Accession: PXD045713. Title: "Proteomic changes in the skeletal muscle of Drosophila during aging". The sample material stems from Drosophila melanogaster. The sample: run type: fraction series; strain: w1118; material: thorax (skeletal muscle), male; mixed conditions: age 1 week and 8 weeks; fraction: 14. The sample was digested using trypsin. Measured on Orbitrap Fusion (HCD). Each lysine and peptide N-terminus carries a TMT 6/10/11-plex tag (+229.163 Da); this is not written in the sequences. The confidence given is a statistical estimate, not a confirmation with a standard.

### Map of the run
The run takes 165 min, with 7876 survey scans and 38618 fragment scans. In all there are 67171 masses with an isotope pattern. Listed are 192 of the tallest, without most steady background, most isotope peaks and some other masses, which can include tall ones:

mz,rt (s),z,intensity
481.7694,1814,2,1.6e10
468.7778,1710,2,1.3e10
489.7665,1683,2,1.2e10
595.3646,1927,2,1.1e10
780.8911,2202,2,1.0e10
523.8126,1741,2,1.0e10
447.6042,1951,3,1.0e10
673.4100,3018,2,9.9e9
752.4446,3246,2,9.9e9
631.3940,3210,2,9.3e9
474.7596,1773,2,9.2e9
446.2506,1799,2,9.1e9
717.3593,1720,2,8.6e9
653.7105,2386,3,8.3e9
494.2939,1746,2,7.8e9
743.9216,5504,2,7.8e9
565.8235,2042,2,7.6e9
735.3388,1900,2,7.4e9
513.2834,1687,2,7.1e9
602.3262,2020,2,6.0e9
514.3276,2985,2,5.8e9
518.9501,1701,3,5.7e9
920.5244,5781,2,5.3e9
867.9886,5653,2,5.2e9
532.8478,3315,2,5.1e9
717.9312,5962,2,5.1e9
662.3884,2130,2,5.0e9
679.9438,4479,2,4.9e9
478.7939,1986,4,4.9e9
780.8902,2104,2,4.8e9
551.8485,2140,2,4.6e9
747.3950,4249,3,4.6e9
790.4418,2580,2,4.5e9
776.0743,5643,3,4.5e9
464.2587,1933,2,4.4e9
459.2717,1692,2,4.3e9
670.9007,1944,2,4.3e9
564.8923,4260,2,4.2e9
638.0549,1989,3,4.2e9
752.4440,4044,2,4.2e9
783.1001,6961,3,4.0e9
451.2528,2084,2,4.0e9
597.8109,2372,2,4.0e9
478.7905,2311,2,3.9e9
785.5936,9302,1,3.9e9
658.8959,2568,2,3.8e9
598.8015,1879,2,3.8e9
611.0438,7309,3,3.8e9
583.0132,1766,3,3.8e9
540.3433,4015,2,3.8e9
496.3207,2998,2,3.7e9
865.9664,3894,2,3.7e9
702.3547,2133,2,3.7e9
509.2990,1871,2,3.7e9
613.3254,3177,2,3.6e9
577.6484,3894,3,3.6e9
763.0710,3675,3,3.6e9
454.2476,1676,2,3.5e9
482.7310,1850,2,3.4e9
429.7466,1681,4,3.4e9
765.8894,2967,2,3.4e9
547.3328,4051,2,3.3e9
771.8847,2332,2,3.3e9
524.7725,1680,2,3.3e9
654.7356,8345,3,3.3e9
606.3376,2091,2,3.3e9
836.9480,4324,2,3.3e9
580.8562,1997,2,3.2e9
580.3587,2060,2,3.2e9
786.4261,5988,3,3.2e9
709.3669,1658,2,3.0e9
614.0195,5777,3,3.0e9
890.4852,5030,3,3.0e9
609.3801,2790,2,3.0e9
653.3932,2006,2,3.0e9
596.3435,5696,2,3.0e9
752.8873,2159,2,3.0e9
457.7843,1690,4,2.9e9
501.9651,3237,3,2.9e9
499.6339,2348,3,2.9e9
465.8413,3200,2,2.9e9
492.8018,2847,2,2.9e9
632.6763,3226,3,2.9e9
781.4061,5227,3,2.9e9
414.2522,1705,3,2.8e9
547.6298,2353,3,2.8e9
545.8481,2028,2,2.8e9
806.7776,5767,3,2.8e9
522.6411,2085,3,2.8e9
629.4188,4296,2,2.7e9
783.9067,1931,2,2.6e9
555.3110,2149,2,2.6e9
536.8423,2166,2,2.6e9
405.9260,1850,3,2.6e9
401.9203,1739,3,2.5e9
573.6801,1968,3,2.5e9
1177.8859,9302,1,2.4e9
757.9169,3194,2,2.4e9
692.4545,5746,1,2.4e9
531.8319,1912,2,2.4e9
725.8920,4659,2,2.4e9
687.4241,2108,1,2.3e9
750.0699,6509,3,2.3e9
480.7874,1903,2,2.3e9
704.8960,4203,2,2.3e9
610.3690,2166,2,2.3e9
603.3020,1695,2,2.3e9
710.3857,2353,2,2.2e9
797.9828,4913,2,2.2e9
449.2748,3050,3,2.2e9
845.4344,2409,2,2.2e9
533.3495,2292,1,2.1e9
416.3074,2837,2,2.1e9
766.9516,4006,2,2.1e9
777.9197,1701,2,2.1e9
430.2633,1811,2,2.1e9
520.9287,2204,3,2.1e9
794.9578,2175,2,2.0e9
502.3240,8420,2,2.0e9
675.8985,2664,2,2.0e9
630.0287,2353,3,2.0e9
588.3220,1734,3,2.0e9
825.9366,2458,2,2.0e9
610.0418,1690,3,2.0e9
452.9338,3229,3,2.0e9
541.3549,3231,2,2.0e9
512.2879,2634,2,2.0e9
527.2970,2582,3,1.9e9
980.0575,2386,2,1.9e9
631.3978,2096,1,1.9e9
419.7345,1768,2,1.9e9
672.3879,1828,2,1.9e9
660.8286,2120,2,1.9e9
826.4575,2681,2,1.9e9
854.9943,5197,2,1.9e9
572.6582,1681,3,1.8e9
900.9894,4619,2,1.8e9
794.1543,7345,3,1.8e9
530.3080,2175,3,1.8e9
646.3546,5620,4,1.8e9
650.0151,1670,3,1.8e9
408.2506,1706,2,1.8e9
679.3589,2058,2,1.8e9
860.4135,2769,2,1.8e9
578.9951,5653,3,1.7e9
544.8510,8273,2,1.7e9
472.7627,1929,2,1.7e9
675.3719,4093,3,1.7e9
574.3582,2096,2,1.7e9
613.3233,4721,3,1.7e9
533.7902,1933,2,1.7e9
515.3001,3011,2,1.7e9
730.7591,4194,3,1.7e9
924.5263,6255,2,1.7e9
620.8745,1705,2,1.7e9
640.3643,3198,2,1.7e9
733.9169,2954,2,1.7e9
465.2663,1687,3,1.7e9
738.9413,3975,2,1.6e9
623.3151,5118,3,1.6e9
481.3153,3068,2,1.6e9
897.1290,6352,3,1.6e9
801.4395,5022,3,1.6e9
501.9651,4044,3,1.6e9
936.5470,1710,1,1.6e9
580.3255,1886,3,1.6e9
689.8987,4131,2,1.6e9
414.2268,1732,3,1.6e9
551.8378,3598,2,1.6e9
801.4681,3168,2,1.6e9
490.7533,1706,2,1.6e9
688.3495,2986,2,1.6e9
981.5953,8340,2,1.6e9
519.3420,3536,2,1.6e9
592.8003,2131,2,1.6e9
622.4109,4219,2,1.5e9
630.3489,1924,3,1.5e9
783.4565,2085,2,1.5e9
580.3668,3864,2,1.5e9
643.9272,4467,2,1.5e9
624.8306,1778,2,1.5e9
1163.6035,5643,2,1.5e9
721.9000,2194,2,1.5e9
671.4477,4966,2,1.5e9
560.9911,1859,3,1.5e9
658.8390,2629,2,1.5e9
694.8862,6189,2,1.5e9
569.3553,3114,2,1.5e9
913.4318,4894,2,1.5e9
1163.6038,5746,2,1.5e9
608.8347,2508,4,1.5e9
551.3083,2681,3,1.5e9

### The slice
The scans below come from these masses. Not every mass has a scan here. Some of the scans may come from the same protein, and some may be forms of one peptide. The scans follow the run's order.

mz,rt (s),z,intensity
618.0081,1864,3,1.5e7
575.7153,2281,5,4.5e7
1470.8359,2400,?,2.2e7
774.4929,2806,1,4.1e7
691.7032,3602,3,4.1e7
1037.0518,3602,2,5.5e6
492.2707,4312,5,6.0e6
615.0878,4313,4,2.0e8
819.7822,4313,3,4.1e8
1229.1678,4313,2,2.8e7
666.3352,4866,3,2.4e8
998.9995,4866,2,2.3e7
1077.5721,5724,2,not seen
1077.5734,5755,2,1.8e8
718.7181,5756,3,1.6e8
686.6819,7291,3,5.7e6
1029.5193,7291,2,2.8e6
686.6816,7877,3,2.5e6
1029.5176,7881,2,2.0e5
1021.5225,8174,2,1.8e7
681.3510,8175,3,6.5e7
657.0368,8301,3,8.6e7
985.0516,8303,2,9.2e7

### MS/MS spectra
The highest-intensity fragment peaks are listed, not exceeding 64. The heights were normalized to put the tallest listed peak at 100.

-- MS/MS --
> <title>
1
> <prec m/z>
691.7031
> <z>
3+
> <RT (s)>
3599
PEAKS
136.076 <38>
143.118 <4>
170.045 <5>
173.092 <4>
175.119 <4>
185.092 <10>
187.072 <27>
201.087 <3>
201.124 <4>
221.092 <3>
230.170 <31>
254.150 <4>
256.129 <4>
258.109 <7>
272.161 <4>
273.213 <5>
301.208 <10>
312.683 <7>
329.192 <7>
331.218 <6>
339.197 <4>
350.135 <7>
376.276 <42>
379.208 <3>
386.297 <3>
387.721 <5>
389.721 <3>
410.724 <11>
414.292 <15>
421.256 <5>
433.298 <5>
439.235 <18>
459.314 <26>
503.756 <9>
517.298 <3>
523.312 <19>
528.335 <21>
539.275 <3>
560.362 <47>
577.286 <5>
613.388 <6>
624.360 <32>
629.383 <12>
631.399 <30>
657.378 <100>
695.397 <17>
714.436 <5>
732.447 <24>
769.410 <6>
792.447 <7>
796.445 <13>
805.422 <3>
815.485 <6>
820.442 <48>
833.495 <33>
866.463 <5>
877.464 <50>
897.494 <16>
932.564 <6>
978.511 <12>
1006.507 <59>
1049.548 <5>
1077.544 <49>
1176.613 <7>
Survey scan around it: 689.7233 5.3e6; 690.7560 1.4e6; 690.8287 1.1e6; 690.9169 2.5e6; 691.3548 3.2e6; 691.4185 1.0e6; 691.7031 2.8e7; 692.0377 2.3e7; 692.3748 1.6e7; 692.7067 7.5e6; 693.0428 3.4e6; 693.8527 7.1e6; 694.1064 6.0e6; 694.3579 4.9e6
Likeliest peptide: AINEYGEAVTTATM(+15.99)K
Estimated probability: 99%
From: Titin (sls, Q9I7U4)
Explained peaks:
- 136.076: Imm-Y
- 173.092: int TA
- 187.072: int GE
- 201.087: int EA
- 201.124: int VT
- 221.092: int YG
- 230.170: intact tag
- 254.150: int AVT-H2O
- 258.109: int GEA
- 272.161: int AVT
- 273.213: a1
- 301.208: b1
- 312.683: y3++
- 339.197: y4-H2O++
- 350.135: int EYG
- 376.276: y1
- 386.297: a2
- 389.721: y5-H2O++
- 414.292: b2
- 459.314: y2-CH4SO
- 523.312: y2
- 528.335: b3
- 560.362: y3-CH4SO
- 624.360: y3
- 629.383: a4
- 631.399: y4-CH4SO
- 657.378: b4
- 695.397: y4
- 732.447: y5-CH4SO
- 792.447: a5
- 796.445: y5
- 820.442: b5
- 833.495: y6-CH4SO
- 877.464: b6
- 897.494: y6
- 932.564: y7-CH4SO
- 978.511: a7
- 1006.507: b7
- 1049.548: a8
- 1077.544: b8
- 1176.613: b9

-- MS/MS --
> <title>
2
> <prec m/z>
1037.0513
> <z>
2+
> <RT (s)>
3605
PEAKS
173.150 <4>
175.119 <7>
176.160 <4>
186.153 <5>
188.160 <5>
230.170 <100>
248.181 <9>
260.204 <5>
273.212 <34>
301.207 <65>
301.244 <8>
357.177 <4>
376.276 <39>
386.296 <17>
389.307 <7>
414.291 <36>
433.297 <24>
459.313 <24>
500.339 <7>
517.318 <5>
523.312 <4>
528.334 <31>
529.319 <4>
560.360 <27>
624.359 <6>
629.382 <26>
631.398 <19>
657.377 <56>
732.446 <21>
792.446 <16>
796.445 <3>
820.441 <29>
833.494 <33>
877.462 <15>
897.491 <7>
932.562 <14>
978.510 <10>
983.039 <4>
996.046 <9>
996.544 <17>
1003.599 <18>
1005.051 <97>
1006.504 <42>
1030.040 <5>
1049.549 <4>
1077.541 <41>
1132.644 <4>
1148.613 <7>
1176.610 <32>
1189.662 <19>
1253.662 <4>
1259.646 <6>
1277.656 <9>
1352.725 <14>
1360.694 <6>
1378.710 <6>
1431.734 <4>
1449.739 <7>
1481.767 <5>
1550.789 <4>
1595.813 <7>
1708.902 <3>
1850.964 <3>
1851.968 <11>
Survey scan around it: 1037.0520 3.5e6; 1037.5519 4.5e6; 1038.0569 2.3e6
The same neutral mass as scan 1, at another charge and at about the same time. Shared peaks include that scan's b7, b8, b9, y1, y2, y3, y5 and y6.
Likeliest peptide: AINEYGEAVTTATM(+15.99)K
Estimated probability: 99%
From: Titin (sls, Q9I7U4)
Explained peaks:
- 230.170: intact tag
- 273.212: a1
- 301.207: b1
- 357.177: int INE
- 376.276: y1
- 386.296: a2
- 414.291: b2
- 459.313: y2-CH4SO
- 500.339: a3
- 523.312: y2
- 528.334: b3
- 560.360: y3-CH4SO
- 624.359: y3
- 629.382: a4
- 631.398: y4-CH4SO
- 657.377: b4
- 732.446: y5-CH4SO
- 792.446: a5
- 796.445: y5
- 820.441: b5
- 833.494: y6-CH4SO
- 877.462: b6
- 897.491: y6
- 932.562: y7-CH4SO
- 978.510: a7
- 1003.599: y8-CH4SO
- 1005.051: p-CH4SO++
- 1006.504: b7
- 1049.549: a8
- 1077.541: b8
- 1132.644: y9-CH4SO
- 1148.613: a9
- 1176.610: b9
- 1189.662: y10-CH4SO
- 1253.662: y10
- 1259.646: b10-H2O
- 1277.656: b10
- 1352.725: y11-CH4SO
- 1360.694: b11-H2O
- 1378.710: b11
- 1431.734: b12-H2O
- 1449.739: b12
- 1481.767: y12-CH4SO
- 1550.789: b13
- 1595.813: y13-CH4SO
- 1708.902: y14-CH4SO

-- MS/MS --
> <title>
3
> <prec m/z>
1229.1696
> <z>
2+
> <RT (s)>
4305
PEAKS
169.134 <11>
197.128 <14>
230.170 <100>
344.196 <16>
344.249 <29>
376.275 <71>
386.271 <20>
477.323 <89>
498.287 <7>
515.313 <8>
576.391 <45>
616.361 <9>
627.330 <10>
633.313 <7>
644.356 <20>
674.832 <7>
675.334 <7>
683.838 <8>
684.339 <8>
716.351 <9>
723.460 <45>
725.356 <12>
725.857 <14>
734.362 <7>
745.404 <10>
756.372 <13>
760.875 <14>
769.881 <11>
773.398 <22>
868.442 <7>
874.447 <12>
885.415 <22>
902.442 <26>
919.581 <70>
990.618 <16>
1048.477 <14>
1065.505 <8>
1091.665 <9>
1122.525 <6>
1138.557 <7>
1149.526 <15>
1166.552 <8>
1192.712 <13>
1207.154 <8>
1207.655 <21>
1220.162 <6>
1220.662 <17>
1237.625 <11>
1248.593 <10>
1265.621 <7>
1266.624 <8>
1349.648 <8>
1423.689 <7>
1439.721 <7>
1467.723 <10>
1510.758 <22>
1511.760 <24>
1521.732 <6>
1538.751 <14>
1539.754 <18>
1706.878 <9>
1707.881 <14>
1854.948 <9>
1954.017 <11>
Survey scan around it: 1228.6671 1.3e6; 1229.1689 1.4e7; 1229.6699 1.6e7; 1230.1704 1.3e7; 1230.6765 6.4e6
Likeliest peptide: REEEEYTVTTAPVFVTK
Estimated probability: 99%
From: Titin (sls, Q9I7U4)
Explained peaks:
- 169.134: int PV-CO
- 197.128: int PV
- 230.170: intact tag
- 344.196: int PVF
- 376.275: y1
- 386.271: b1
- 477.323: y2
- 498.287: b2-NH3
- 515.313: b2
- 576.391: y3
- 616.361: a3
- 627.330: b3-NH3
- 633.313: b8++
- 644.356: b3
- 674.832: b9-H2O++
- 675.334: b9-H2O++ isotope
- 683.838: b9++
- 684.339: b9++ isotope
- 723.460: y4
- 725.356: b10-H2O++
- 725.857: b10-H2O++ isotope
- 734.362: b10++
- 745.404: a4
- 756.372: b4-NH3
- 760.875: b11-H2O++
- 769.881: b11++
- 773.398: b4
- 874.447: a5
- 885.415: b5-NH3
- 902.442: b5
- 919.581: y6
- 990.618: y7
- 1048.477: b6-NH3
- 1065.505: b6
- 1091.665: y8
- 1138.557: a7
- 1149.526: b7-NH3
- 1166.552: b7
- 1192.712: y9
- 1220.162: p-H2O++
- 1220.662: p-NH3++
- 1237.625: a8
- 1248.593: b8-NH3
- 1265.621: b8
- 1266.624: b8 isotope
- 1349.648: b9-NH3
- 1439.721: a10
- 1467.723: b10
- 1510.758: a11
- 1511.760: a11 isotope
- 1521.732: b11-NH3
- 1538.751: b11
- 1539.754: b11 isotope

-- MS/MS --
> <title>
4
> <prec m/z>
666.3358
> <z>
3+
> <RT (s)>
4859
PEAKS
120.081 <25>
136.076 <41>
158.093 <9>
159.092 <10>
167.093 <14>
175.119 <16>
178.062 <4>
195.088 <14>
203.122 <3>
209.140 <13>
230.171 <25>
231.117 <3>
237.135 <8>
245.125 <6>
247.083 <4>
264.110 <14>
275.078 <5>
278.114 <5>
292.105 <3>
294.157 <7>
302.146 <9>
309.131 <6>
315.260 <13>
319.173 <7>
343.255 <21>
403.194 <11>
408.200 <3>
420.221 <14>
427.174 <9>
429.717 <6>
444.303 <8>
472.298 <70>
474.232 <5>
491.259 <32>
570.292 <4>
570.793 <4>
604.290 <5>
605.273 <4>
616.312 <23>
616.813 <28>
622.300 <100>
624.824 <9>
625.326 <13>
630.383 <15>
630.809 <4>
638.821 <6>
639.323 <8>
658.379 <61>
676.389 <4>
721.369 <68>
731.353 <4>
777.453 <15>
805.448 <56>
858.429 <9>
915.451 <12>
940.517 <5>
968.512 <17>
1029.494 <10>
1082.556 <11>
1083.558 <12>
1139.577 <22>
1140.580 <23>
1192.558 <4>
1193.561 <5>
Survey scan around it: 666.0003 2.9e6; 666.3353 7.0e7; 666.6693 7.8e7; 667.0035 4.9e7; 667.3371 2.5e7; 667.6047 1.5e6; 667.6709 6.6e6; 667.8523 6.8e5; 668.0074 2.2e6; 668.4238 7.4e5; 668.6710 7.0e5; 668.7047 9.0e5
Likeliest peptide: IEWFYNGHVMATGSR
Estimated probability: 99%
From: Titin (sls, Q9I7U4)
Explained peaks:
- 120.081: Imm-F
- 136.076: Imm-Y
- 158.093: y1-NH3
- 159.092: Imm-W
- 167.093: int GH-CO
- 175.119: y1
- 195.088: int GH
- 203.122: int VM-CO
- 209.140: int HV-CO
- 230.171: intact tag
- 231.117: int VM
- 237.135: int HV
- 245.125: y2-NH3
- 278.114: int YN
- 294.157: int GHV
- 302.146: y3-NH3
- 309.131: int NGH
- 315.260: a1
- 319.173: y3
- 343.255: b1
- 403.194: y4-NH3
- 408.200: int NGHV
- 420.221: y4
- 429.717: y8++
- 444.303: a2
- 472.298: b2
- 474.232: y5-NH3
- 491.259: y5
- 604.290: y6-H2O
- 605.273: y6-NH3
- 622.300: y6
- 630.383: a3
- 638.821: b8++
- 639.323: b8++ isotope
- 658.379: b3
- 721.369: y7
- 777.453: a4
- 805.448: b4
- 858.429: y8
- 915.451: y9
- 940.517: a5
- 968.512: b5
- 1029.494: y10
- 1082.556: b6
- 1083.558: b6 isotope
- 1139.577: b7
- 1140.580: b7 isotope
- 1192.558: y11
- 1193.561: y11 isotope

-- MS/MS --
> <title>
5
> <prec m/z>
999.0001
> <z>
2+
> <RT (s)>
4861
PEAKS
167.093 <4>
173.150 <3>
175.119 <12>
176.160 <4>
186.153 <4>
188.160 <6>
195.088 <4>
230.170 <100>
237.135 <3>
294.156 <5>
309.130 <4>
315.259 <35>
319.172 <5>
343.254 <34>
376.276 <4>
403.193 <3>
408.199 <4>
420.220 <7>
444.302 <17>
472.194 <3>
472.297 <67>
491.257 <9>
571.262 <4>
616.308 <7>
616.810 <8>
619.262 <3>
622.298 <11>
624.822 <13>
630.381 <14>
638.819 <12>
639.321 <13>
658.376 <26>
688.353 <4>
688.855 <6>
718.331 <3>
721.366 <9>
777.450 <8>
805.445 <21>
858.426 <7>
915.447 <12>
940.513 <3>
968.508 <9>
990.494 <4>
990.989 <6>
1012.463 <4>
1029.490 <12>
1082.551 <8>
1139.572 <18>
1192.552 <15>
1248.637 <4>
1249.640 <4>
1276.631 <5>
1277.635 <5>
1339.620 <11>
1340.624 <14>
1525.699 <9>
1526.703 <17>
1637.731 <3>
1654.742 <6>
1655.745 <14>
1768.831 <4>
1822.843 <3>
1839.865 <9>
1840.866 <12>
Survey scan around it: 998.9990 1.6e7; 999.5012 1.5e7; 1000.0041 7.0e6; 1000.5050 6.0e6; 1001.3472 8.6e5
The same neutral mass as scan 4, in a different charge state and at about the same time. Recurring here: that scan's y4, y5, y6, y7, y8, y9, y10 and y11.
Likeliest peptide: IEWFYNGHVMATGSR
Estimated probability: 99%
From: Titin (sls, Q9I7U4)
Explained peaks:
- 167.093: int GH-CO
- 175.119: y1
- 195.088: int GH
- 230.170: intact tag
- 237.135: int HV
- 294.156: int GHV
- 309.130: int NGH
- 315.259: a1
- 319.172: y3
- 343.254: b1
- 403.193: y4-NH3
- 408.199: int NGHV
- 420.220: y4
- 444.302: a2
- 472.194: int YNGH
- 472.297: b2
- 491.257: y5
- 622.298: y6
- 630.381: a3
- 638.819: b8++
- 639.321: b8++ isotope
- 658.376: b3
- 688.353: b9++
- 688.855: b9++ isotope
- 721.366: y7
- 777.450: a4
- 805.445: b4
- 858.426: y8
- 915.447: y9
- 940.513: a5
- 968.508: b5
- 990.494: p-NH3++
- 990.989: p-NH3++ isotope
- 1012.463: y10-NH3
- 1029.490: y10
- 1082.551: b6
- 1139.572: b7
- 1192.552: y11
- 1248.637: a8
- 1249.640: a8 isotope
- 1276.631: b8
- 1277.635: b8 isotope
- 1339.620: y12
- 1340.624: y12 isotope
- 1525.699: y13
- 1654.742: y14

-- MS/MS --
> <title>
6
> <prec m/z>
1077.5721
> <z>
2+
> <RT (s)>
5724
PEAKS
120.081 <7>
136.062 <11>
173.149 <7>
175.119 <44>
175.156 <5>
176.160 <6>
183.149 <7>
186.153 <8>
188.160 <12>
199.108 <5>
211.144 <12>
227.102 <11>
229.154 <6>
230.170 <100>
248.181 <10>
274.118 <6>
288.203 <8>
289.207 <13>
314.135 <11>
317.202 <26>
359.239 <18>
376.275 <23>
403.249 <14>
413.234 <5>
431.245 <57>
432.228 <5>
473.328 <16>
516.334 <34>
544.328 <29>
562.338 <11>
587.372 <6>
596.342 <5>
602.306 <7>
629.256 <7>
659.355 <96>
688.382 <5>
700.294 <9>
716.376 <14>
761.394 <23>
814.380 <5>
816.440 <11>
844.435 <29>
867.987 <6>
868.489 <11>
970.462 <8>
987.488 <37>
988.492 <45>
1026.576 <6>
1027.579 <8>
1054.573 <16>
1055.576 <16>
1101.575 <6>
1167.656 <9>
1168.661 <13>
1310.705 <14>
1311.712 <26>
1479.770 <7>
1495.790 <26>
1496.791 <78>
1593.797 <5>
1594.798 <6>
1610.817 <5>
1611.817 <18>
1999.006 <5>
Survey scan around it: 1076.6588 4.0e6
Likeliest peptide: SNIDGQPLIPESWEAIR
Estimated probability: 99%
From: Titin (sls, Q9I7U4)
Explained peaks:
- 175.119: y1
- 183.149: int PL-CO
- 199.108: int PE-CO
- 211.144: int PL
- 227.102: int PE
- 230.170: intact tag
- 274.118: int SW
- 288.203: y2
- 289.207: a1
- 314.135: int PES
- 317.202: b1
- 359.239: y3
- 403.249: a2
- 413.234: b2-H2O
- 431.245: b2
- 516.334: a3
- 544.328: b3
- 629.256: int PESWE
- 659.355: b4
- 688.382: a5
- 700.294: int PESWEA
- 716.376: b5
- 761.394: y6
- 816.440: a6
- 844.435: b6
- 970.462: y8-NH3
- 987.488: y8
- 988.492: y8 isotope
- 1026.576: a8
- 1054.573: b8
- 1055.576: b8 isotope
- 1167.656: b9
- 1310.705: y11
- 1495.790: y13
- 1593.797: y14-NH3
- 1594.798: y14-NH3 isotope
- 1610.817: y14

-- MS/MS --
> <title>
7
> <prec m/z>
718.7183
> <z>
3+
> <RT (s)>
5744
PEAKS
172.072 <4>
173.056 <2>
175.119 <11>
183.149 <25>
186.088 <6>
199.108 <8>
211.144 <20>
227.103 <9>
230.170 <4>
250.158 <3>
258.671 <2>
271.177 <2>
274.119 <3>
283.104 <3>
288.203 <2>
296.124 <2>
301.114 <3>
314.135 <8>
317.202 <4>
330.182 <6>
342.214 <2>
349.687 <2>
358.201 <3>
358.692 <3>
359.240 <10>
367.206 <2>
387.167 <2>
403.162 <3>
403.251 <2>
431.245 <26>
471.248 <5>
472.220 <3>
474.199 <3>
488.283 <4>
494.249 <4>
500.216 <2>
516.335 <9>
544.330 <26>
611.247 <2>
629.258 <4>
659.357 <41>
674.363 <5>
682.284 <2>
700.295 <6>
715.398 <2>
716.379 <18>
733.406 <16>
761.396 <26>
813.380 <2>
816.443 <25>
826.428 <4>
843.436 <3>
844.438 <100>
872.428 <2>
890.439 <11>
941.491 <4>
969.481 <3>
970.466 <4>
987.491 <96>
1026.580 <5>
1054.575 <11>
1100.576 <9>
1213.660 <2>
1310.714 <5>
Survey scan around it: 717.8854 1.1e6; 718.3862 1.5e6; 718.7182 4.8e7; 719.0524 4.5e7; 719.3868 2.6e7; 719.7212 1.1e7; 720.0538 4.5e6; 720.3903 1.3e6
The same neutral mass as scan 6, at another charge and at about the same time. The peaks in common include scan 6's b6, b8, y1, y2, y3, y6, y8 and y11.
Likeliest peptide: SNIDGQPLIPESWEAIR
Estimated probability: 99%
From: Titin (sls, Q9I7U4)
Explained peaks:
- 173.056: int DG
- 175.119: y1
- 183.149: int PL-CO
- 186.088: int GQ
- 199.108: int PE-CO
- 211.144: int PL
- 227.103: int PE
- 230.170: intact tag
- 271.177: y2-NH3
- 274.119: int SW
- 288.203: y2
- 296.124: int PES-H2O
- 301.114: int DGQ
- 314.135: int PES
- 317.202: b1
- 342.214: y3-NH3
- 359.240: y3
- 387.167: int WEA
- 403.162: int ESW
- 403.251: a2
- 431.245: b2
- 474.199: int SWEA
- 488.283: y4
- 494.249: y8++
- 500.216: int PESW
- 516.335: a3
- 544.330: b3
- 629.258: int PESWE
- 659.357: b4
- 674.363: y5
- 700.295: int PESWEA
- 716.379: b5
- 761.396: y6
- 816.443: a6
- 826.428: b6-H2O
- 844.438: b6
- 872.428: y7-H2O
- 890.439: y7
- 941.491: b7
- 969.481: y8-H2O
- 970.466: y8-NH3
- 987.491: y8
- 1026.580: a8
- 1054.575: b8
- 1100.576: y9
- 1213.660: y10
- 1310.714: y11

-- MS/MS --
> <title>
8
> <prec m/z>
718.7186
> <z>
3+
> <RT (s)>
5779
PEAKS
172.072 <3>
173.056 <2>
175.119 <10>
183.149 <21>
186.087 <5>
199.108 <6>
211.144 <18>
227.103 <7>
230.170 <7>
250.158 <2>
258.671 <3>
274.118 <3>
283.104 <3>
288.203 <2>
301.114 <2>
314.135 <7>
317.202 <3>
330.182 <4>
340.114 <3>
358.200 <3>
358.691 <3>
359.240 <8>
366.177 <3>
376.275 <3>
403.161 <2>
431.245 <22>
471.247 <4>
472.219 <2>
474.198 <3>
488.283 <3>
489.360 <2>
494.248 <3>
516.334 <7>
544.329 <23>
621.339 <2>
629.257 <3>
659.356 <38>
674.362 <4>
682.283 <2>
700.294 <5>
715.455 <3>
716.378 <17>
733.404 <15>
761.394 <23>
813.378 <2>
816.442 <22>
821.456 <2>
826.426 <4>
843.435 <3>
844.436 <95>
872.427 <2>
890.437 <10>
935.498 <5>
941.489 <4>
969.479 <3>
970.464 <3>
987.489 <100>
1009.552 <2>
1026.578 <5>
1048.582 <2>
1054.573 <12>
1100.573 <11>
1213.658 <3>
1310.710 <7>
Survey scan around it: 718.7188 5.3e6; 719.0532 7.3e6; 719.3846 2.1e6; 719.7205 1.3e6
The same precursor as scan 7. Recurring here: scan 7's y5, y6, y7, y8, y8++, y9, y10 and y11.
Likeliest peptide: SNIDGQPLIPESWEAIR
Estimated probability: 99%
From: Titin (sls, Q9I7U4)
Explained peaks:
- 173.056: int DG
- 175.119: y1
- 183.149: int PL-CO
- 186.087: int GQ
- 199.108: int PE-CO
- 211.144: int PL
- 227.103: int PE
- 230.170: intact tag
- 274.118: int SW
- 288.203: y2
- 301.114: int DGQ
- 314.135: int PES
- 317.202: b1
- 359.240: y3
- 403.161: int ESW
- 431.245: b2
- 474.198: int SWEA
- 488.283: y4
- 494.248: y8++
- 516.334: a3
- 544.329: b3
- 629.257: int PESWE
- 659.356: b4
- 674.362: y5
- 700.294: int PESWEA
- 716.378: b5
- 761.394: y6
- 816.442: a6
- 826.426: b6-H2O
- 844.436: b6
- 872.427: y7-H2O
- 890.437: y7
- 941.489: b7
- 969.479: y8-H2O
- 970.464: y8-NH3
- 987.489: y8
- 1026.578: a8
- 1054.573: b8
- 1100.573: y9
- 1213.658: y10
- 1310.710: y11

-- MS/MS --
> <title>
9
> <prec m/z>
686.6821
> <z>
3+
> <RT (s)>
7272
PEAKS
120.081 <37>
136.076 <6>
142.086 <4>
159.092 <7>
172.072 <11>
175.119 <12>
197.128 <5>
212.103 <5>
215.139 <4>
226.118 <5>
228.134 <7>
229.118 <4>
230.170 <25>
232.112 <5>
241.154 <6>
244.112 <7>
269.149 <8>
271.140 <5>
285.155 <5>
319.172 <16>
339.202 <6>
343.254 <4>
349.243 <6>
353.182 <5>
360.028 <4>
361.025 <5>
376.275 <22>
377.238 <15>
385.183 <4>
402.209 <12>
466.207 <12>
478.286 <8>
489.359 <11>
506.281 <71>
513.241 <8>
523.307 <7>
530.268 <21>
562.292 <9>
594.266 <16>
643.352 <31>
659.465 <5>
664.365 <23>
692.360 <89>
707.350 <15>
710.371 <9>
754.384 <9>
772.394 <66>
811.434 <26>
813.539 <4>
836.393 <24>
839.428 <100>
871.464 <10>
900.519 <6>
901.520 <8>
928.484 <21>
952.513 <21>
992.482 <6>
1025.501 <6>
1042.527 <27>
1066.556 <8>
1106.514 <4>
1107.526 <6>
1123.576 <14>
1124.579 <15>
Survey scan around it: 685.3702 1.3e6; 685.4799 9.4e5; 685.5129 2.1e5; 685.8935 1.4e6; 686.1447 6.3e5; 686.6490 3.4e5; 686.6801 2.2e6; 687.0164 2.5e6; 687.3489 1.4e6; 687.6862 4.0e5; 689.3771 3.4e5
Likeliest peptide: FEWFINGVELQM(+15.99)GSR
Estimated probability: 99%
From: Titin (sls, Q9I7U4)
Explained peaks:
- 120.081: Imm-F
- 159.092: Imm-W
- 172.072: int NG
- 175.119: y1
- 228.134: int IN
- 229.118: int VE
- 230.170: intact tag
- 271.140: int NGV
- 285.155: int ING
- 319.172: y3
- 349.243: a1
- 377.238: b1
- 402.209: y4-CH4SO
- 466.207: y4
- 478.286: a2
- 506.281: b2
- 530.268: y5-CH4SO
- 594.266: y5
- 643.352: y6-CH4SO
- 664.365: a3
- 692.360: b3
- 707.350: y6
- 772.394: y7-CH4SO
- 811.434: a4
- 836.393: y7
- 839.428: b4
- 871.464: y8-CH4SO
- 928.484: y9-CH4SO
- 952.513: b5
- 992.482: y9
- 1042.527: y10-CH4SO
- 1066.556: b6
- 1123.576: b7
- 1124.579: b7 isotope

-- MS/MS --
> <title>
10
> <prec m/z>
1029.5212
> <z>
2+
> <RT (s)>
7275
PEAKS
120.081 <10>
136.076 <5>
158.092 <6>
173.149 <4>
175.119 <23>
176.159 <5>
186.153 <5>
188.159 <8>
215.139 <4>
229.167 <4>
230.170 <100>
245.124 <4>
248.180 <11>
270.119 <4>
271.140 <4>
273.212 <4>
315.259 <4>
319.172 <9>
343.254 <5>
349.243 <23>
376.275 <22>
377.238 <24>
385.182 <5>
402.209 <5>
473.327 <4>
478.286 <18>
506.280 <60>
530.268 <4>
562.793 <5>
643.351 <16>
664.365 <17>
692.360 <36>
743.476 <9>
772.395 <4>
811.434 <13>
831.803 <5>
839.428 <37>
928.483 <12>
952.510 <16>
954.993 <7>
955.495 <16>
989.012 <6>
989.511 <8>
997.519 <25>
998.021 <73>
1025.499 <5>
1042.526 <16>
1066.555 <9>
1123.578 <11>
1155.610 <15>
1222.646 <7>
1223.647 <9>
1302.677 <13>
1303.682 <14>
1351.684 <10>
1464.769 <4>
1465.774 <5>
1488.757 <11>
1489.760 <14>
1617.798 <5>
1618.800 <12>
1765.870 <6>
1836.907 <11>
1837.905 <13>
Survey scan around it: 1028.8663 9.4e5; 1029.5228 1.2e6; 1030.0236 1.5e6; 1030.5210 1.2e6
Same neutral mass as scan 9, in a different charge state and at about the same time. Shared peaks include that scan's b2, b3, b4, b5, b6, b7, y1 and y3.
Likeliest peptide: FEWFINGVELQM(+15.99)GSR
Estimated probability: 99%
From: Titin (sls, Q9I7U4)
Explained peaks:
- 120.081: Imm-F
- 158.092: y1-NH3
- 175.119: y1
- 230.170: intact tag
- 245.124: y2-NH3
- 271.140: int NGV
- 319.172: y3
- 349.243: a1
- 377.238: b1
- 402.209: y4-CH4SO
- 478.286: a2
- 506.280: b2
- 530.268: y5-CH4SO
- 643.351: y6-CH4SO
- 664.365: a3
- 692.360: b3
- 772.395: y7-CH4SO
- 811.434: a4
- 839.428: b4
- 928.483: y9-CH4SO
- 952.510: b5
- 997.519: p-CH4SO++
- 1042.526: y10-CH4SO
- 1066.555: b6
- 1123.578: b7
- 1155.610: y11-CH4SO
- 1222.646: b8
- 1223.647: b8 isotope
- 1302.677: y12-CH4SO
- 1303.682: y12-CH4SO isotope
- 1351.684: b9
- 1464.769: b10
- 1465.774: b10 isotope
- 1488.757: y13-CH4SO
- 1489.760: y13-CH4SO isotope
- 1617.798: y14-CH4SO

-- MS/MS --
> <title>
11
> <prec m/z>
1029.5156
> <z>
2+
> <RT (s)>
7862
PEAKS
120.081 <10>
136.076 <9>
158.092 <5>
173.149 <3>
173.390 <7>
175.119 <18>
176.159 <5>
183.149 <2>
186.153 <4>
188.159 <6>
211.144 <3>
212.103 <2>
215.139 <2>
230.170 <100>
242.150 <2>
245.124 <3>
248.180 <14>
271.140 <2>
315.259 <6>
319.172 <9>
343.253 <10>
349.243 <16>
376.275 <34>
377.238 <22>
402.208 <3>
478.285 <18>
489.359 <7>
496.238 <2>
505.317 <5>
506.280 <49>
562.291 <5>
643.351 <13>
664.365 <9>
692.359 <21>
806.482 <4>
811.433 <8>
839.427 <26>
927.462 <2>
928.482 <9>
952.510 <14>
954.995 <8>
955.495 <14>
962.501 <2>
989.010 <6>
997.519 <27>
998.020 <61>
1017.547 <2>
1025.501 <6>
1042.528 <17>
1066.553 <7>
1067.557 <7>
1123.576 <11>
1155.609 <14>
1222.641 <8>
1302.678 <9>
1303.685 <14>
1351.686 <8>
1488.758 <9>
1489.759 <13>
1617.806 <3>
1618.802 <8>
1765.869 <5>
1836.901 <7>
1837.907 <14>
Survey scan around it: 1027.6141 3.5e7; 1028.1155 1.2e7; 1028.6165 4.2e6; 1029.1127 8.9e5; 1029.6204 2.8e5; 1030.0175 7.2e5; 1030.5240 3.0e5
The same neutral mass as scan 9, in a different charge state, but 10 min later. The peaks in common include scan 9's b2, b3, b4, b5, b6, b7, y1 and y3.
Likeliest peptide: FEWFINGVELQM(+15.99)GSR
Estimated probability: 99%
From: Titin (sls, Q9I7U4)
Explained peaks:
- 120.081: Imm-F
- 158.092: y1-NH3
- 175.119: y1
- 230.170: intact tag
- 245.124: y2-NH3
- 271.140: int NGV
- 319.172: y3
- 349.243: a1
- 377.238: b1
- 402.208: y4-CH4SO
- 478.285: a2
- 506.280: b2
- 643.351: y6-CH4SO
- 664.365: a3
- 692.359: b3
- 811.433: a4
- 839.427: b4
- 928.482: y9-CH4SO
- 952.510: b5
- 997.519: p-CH4SO++
- 998.020: p-CH4SO++ isotope
- 1042.528: y10-CH4SO
- 1066.553: b6
- 1067.557: b6 isotope
- 1123.576: b7
- 1155.609: y11-CH4SO
- 1222.641: b8
- 1302.678: y12-CH4SO
- 1303.685: y12-CH4SO isotope
- 1351.686: b9
- 1488.758: y13-CH4SO
- 1489.759: y13-CH4SO isotope
- 1617.806: y14-CH4SO

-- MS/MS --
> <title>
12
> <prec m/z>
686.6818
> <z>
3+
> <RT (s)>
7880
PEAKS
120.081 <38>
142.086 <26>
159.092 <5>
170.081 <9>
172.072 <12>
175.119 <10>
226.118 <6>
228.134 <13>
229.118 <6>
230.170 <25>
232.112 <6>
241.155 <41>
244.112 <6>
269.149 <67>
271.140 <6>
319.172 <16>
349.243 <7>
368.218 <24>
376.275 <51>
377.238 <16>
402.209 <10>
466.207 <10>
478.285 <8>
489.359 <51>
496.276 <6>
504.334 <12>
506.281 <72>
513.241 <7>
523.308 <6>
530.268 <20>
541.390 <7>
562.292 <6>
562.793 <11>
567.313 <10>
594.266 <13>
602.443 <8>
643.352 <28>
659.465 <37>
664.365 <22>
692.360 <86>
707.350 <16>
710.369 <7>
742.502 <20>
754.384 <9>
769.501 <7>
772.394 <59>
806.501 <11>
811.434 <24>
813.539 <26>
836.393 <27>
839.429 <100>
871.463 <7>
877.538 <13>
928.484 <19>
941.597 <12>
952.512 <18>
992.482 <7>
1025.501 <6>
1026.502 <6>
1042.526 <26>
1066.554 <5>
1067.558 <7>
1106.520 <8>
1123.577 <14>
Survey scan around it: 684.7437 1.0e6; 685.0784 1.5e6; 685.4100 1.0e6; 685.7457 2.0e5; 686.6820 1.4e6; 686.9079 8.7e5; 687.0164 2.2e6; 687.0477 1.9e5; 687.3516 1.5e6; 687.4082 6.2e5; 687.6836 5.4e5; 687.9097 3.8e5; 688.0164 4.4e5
The same precursor as scan 9, but 10 min later. Recurring here: scan 9's b7, y1, y3, y4, y5, y6, y7 and y9.
Likeliest peptide: FEWFINGVELQM(+15.99)GSR
Estimated probability: 99%
From: Titin (sls, Q9I7U4)
Explained peaks:
- 120.081: Imm-F
- 159.092: Imm-W
- 175.119: y1
- 230.170: intact tag
- 271.140: int NGV
- 319.172: y3
- 349.243: a1
- 377.238: b1
- 402.209: y4-CH4SO
- 466.207: y4
- 478.285: a2
- 506.281: b2
- 530.268: y5-CH4SO
- 594.266: y5
- 643.352: y6-CH4SO
- 664.365: a3
- 692.360: b3
- 707.350: y6
- 772.394: y7-CH4SO
- 811.434: a4
- 836.393: y7
- 839.429: b4
- 871.463: y8-CH4SO
- 928.484: y9-CH4SO
- 952.512: b5
- 992.482: y9
- 1042.526: y10-CH4SO
- 1066.554: b6
- 1067.558: b6 isotope
- 1106.520: y10
- 1123.577: b7

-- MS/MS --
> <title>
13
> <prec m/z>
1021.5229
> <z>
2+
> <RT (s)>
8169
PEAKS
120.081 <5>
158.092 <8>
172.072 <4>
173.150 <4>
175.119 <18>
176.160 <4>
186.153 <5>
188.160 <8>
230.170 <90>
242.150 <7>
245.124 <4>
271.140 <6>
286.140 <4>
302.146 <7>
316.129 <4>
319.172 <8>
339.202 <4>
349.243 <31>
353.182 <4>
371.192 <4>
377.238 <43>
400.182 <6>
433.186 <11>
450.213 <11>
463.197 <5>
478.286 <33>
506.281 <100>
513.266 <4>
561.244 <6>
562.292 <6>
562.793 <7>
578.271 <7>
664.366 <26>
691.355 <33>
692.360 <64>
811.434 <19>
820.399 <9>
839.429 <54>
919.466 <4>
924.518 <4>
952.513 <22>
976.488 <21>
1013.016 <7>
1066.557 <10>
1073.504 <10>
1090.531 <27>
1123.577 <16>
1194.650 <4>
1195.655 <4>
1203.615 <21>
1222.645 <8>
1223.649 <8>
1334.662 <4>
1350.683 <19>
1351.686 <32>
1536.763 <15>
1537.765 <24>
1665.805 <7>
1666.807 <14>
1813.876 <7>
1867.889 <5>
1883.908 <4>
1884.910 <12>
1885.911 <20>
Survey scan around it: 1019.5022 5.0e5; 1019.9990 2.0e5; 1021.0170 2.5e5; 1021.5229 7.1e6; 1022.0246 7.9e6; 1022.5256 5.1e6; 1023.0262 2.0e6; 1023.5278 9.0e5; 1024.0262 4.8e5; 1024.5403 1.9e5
Against scan 11, the neutral mass is about 15.99 Da lighter. Recurring here: scan 11's b4, b5, b6, b7, b8, b9, y1 and y3.
Likeliest peptide: FEWFINGVELQMGSR
Estimated probability: 99%
From: Titin (sls, Q9I7U4)
Explained peaks:
- 120.081: Imm-F
- 158.092: y1-NH3
- 172.072: int NG
- 175.119: y1
- 230.170: intact tag
- 242.150: int LQ
- 245.124: y2-NH3
- 271.140: int NGV
- 286.140: int GVE
- 302.146: y3-NH3
- 316.129: int EW
- 319.172: y3
- 349.243: a1
- 353.182: int ELQ-H2O
- 371.192: int ELQ
- 377.238: b1
- 400.182: int NGVE
- 433.186: y4-NH3
- 450.213: y4
- 463.197: int EWF
- 478.286: a2
- 506.281: b2
- 561.244: y5-NH3
- 578.271: y5
- 664.366: a3
- 691.355: y6
- 692.360: b3
- 811.434: a4
- 820.399: y7
- 839.429: b4
- 919.466: y8
- 924.518: a5
- 952.513: b5
- 976.488: y9
- 1013.016: p-NH3++
- 1066.557: b6
- 1073.504: y10-NH3
- 1090.531: y10
- 1123.577: b7
- 1194.650: a8
- 1195.655: a8 isotope
- 1203.615: y11
- 1222.645: b8
- 1223.649: b8 isotope
- 1334.662: b9-NH3
- 1350.683: y12
- 1351.686: b9
- 1536.763: y13
- 1537.765: y13 isotope
- 1665.805: y14
- 1666.807: y14 isotope

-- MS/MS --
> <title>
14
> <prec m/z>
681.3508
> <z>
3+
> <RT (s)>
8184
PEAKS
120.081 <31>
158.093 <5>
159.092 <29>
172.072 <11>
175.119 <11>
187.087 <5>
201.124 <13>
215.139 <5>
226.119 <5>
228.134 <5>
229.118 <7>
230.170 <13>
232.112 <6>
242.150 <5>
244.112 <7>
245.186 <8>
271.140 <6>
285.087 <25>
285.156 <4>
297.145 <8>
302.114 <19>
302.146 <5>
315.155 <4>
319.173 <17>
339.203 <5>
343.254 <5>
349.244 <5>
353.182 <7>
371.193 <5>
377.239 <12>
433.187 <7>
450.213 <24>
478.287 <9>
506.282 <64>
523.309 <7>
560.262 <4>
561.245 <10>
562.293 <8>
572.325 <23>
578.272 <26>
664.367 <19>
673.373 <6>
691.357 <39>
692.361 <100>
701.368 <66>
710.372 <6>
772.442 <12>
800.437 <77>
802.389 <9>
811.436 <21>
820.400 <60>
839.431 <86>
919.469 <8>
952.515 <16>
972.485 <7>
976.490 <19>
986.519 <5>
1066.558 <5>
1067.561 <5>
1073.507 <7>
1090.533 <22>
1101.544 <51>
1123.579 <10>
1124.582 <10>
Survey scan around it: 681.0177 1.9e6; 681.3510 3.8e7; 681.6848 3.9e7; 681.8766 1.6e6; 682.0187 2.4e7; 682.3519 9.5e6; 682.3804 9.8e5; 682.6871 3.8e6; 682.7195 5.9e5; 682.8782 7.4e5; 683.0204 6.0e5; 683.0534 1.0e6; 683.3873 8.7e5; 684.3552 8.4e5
The same neutral mass as scan 13, in a different charge state and at about the same time. Recurring here: scan 13's y3, y4, y5, y6, y7, y8, y9 and y10.
Likeliest peptide: FEWFINGVELQMGSR
Estimated probability: 99%
From: Titin (sls, Q9I7U4)
Explained peaks:
- 120.081: Imm-F
- 158.093: y1-NH3
- 159.092: Imm-W
- 172.072: int NG
- 175.119: y1
- 201.124: int VE-CO
- 228.134: int IN
- 229.118: int VE
- 230.170: intact tag
- 242.150: int LQ
- 271.140: int NGV
- 285.156: int ING
- 302.146: y3-NH3
- 319.173: y3
- 349.244: a1
- 353.182: int ELQ-H2O
- 371.193: int ELQ
- 377.239: b1
- 433.187: y4-NH3
- 450.213: y4
- 478.287: a2
- 506.282: b2
- 560.262: y5-H2O
- 561.245: y5-NH3
- 578.272: y5
- 664.367: a3
- 691.357: y6
- 692.361: b3
- 802.389: y7-H2O
- 811.436: a4
- 820.400: y7
- 839.431: b4
- 919.469: y8
- 952.515: b5
- 976.490: y9
- 1066.558: b6
- 1067.561: b6 isotope
- 1073.507: y10-NH3
- 1090.533: y10
- 1123.579: b7
- 1124.582: b7 isotope

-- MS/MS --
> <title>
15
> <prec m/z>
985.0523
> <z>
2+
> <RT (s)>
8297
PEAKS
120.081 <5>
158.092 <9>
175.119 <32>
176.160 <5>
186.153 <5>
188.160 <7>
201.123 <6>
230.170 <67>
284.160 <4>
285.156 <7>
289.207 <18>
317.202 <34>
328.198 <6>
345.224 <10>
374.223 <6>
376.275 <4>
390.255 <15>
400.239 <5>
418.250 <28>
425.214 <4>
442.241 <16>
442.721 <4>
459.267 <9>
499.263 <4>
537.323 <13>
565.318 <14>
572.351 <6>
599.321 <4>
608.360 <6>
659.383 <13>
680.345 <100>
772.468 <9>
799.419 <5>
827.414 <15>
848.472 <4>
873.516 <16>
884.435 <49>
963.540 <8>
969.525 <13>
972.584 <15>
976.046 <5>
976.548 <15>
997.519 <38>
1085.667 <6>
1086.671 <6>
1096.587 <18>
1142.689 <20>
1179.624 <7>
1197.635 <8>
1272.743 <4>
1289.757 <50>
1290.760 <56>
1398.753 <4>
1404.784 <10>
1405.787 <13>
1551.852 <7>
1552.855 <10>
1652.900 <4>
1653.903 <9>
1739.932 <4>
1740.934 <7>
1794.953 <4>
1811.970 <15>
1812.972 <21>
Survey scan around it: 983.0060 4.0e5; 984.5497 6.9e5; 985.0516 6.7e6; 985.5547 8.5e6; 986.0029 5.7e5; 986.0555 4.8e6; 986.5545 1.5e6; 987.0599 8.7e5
Likeliest peptide: STFDFGLVTLSINGLR
Estimated probability: 99%
From: Titin (sls, Q9I7U4)
Explained peaks:
- 120.081: Imm-F
- 158.092: y1-NH3
- 175.119: y1
- 201.123: int VT
- 230.170: intact tag
- 285.156: int ING
- 289.207: a1
- 317.202: b1
- 328.198: y3-NH3
- 345.224: y3
- 390.255: a2
- 400.239: b2-H2O
- 418.250: b2
- 442.241: y4-NH3
- 459.267: y4
- 537.323: a3
- 565.318: b3
- 572.351: y5
- 659.383: y6
- 680.345: b4
- 772.468: y7
- 799.419: a5
- 827.414: b5
- 873.516: y8
- 884.435: b6
- 969.525: a7
- 972.584: y9
- 976.046: p-H2O++
- 997.519: b7
- 1085.667: y10
- 1086.671: y10 isotope
- 1096.587: b8
- 1142.689: y11
- 1179.624: b9-H2O
- 1197.635: b9
- 1289.757: y12
- 1290.760: y12 isotope
- 1404.784: y13
- 1405.787: y13 isotope
- 1551.852: y14
- 1552.855: y14 isotope
- 1652.900: y15

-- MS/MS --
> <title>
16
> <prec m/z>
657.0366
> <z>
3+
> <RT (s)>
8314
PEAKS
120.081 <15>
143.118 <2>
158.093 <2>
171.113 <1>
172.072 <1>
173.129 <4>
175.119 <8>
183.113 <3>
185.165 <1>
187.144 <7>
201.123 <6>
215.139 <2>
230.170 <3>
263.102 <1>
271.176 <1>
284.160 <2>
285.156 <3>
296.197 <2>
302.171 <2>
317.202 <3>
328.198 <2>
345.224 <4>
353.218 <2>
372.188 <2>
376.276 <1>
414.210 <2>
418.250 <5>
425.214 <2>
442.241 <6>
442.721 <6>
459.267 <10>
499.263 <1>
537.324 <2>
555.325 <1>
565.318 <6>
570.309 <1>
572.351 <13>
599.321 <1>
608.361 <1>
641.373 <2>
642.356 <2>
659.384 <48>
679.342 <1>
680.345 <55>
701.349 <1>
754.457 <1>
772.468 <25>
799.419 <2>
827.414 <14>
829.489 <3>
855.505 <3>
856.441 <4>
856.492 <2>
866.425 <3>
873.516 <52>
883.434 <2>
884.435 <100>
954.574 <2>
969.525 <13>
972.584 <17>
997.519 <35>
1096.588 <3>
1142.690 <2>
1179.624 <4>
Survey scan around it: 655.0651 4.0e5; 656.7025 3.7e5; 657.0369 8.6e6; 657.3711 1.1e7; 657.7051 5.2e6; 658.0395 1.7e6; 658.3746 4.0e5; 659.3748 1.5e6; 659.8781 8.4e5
The same neutral mass as scan 15, at another charge and at about the same time. Shared peaks include scan 15's y3, y4, y5, y6, y7, y8, y9 and y11.
Likeliest peptide: STFDFGLVTLSINGLR
Estimated probability: 99%
From: Titin (sls, Q9I7U4)
Explained peaks:
- 120.081: Imm-F
- 143.118: int GL-CO
- 158.093: y1-NH3
- 171.113: int GL
- 172.072: int NG
- 173.129: int VT-CO
- 175.119: y1
- 183.113: int VT-H2O
- 187.144: int TL-CO
- 201.123: int VT
- 215.139: int TL
- 230.170: intact tag
- 263.102: int FD
- 271.176: y2-NH3
- 284.160: int TLS-H2O
- 285.156: int ING
- 302.171: int TLS
- 317.202: b1
- 328.198: y3-NH3
- 345.224: y3
- 372.188: int SING
- 418.250: b2
- 442.241: y4-NH3
- 459.267: y4
- 537.324: a3
- 555.325: y5-NH3
- 565.318: b3
- 572.351: y5
- 641.373: y6-H2O
- 642.356: y6-NH3
- 659.384: y6
- 680.345: b4
- 754.457: y7-H2O
- 772.468: y7
- 799.419: a5
- 827.414: b5
- 855.505: y8-H2O
- 856.441: a6
- 856.492: y8-NH3
- 866.425: b6-H2O
- 873.516: y8
- 884.435: b6
- 954.574: y9-H2O
- 969.525: a7
- 972.584: y9
- 997.519: b7
- 1096.588: b8
- 1142.690: y11
- 1179.624: b9-H2O

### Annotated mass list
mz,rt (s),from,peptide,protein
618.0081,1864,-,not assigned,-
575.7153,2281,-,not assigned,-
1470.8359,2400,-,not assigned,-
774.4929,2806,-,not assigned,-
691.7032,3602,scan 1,AINEYGEAVTTATM(+15.99)K,sls
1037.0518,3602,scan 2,AINEYGEAVTTATM(+15.99)K,sls
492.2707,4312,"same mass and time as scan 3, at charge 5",REEEEYTVTTAPVFVTK,sls
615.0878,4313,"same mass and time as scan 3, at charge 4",REEEEYTVTTAPVFVTK,sls
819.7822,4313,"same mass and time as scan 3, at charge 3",REEEEYTVTTAPVFVTK,sls
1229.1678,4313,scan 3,REEEEYTVTTAPVFVTK,sls
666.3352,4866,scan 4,IEWFYNGHVMATGSR,sls
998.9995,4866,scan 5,IEWFYNGHVMATGSR,sls
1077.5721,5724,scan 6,SNIDGQPLIPESWEAIR,sls
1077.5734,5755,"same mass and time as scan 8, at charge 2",SNIDGQPLIPESWEAIR,sls
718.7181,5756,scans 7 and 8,SNIDGQPLIPESWEAIR,sls
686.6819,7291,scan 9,FEWFINGVELQM(+15.99)GSR,sls
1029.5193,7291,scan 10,FEWFINGVELQM(+15.99)GSR,sls
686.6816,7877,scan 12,FEWFINGVELQM(+15.99)GSR,sls
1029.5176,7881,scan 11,FEWFINGVELQM(+15.99)GSR,sls
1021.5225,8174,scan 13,FEWFINGVELQMGSR,sls
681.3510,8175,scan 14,FEWFINGVELQMGSR,sls
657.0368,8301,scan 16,STFDFGLVTLSINGLR,sls
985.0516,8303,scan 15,STFDFGLVTLSINGLR,sls

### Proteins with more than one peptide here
- Scans 1, 2, 3, 4, 5, 6, 7, 8, 9, 10, 11, 12, 13, 14, 15 and 16: 6 peptides of Titin (sls, Q9I7U4). These scans cover residues 1813-1829, 2522-2536, 2584-2600, 2673-2688, 3478-3492 and 3710-3724 of its 18141 residues.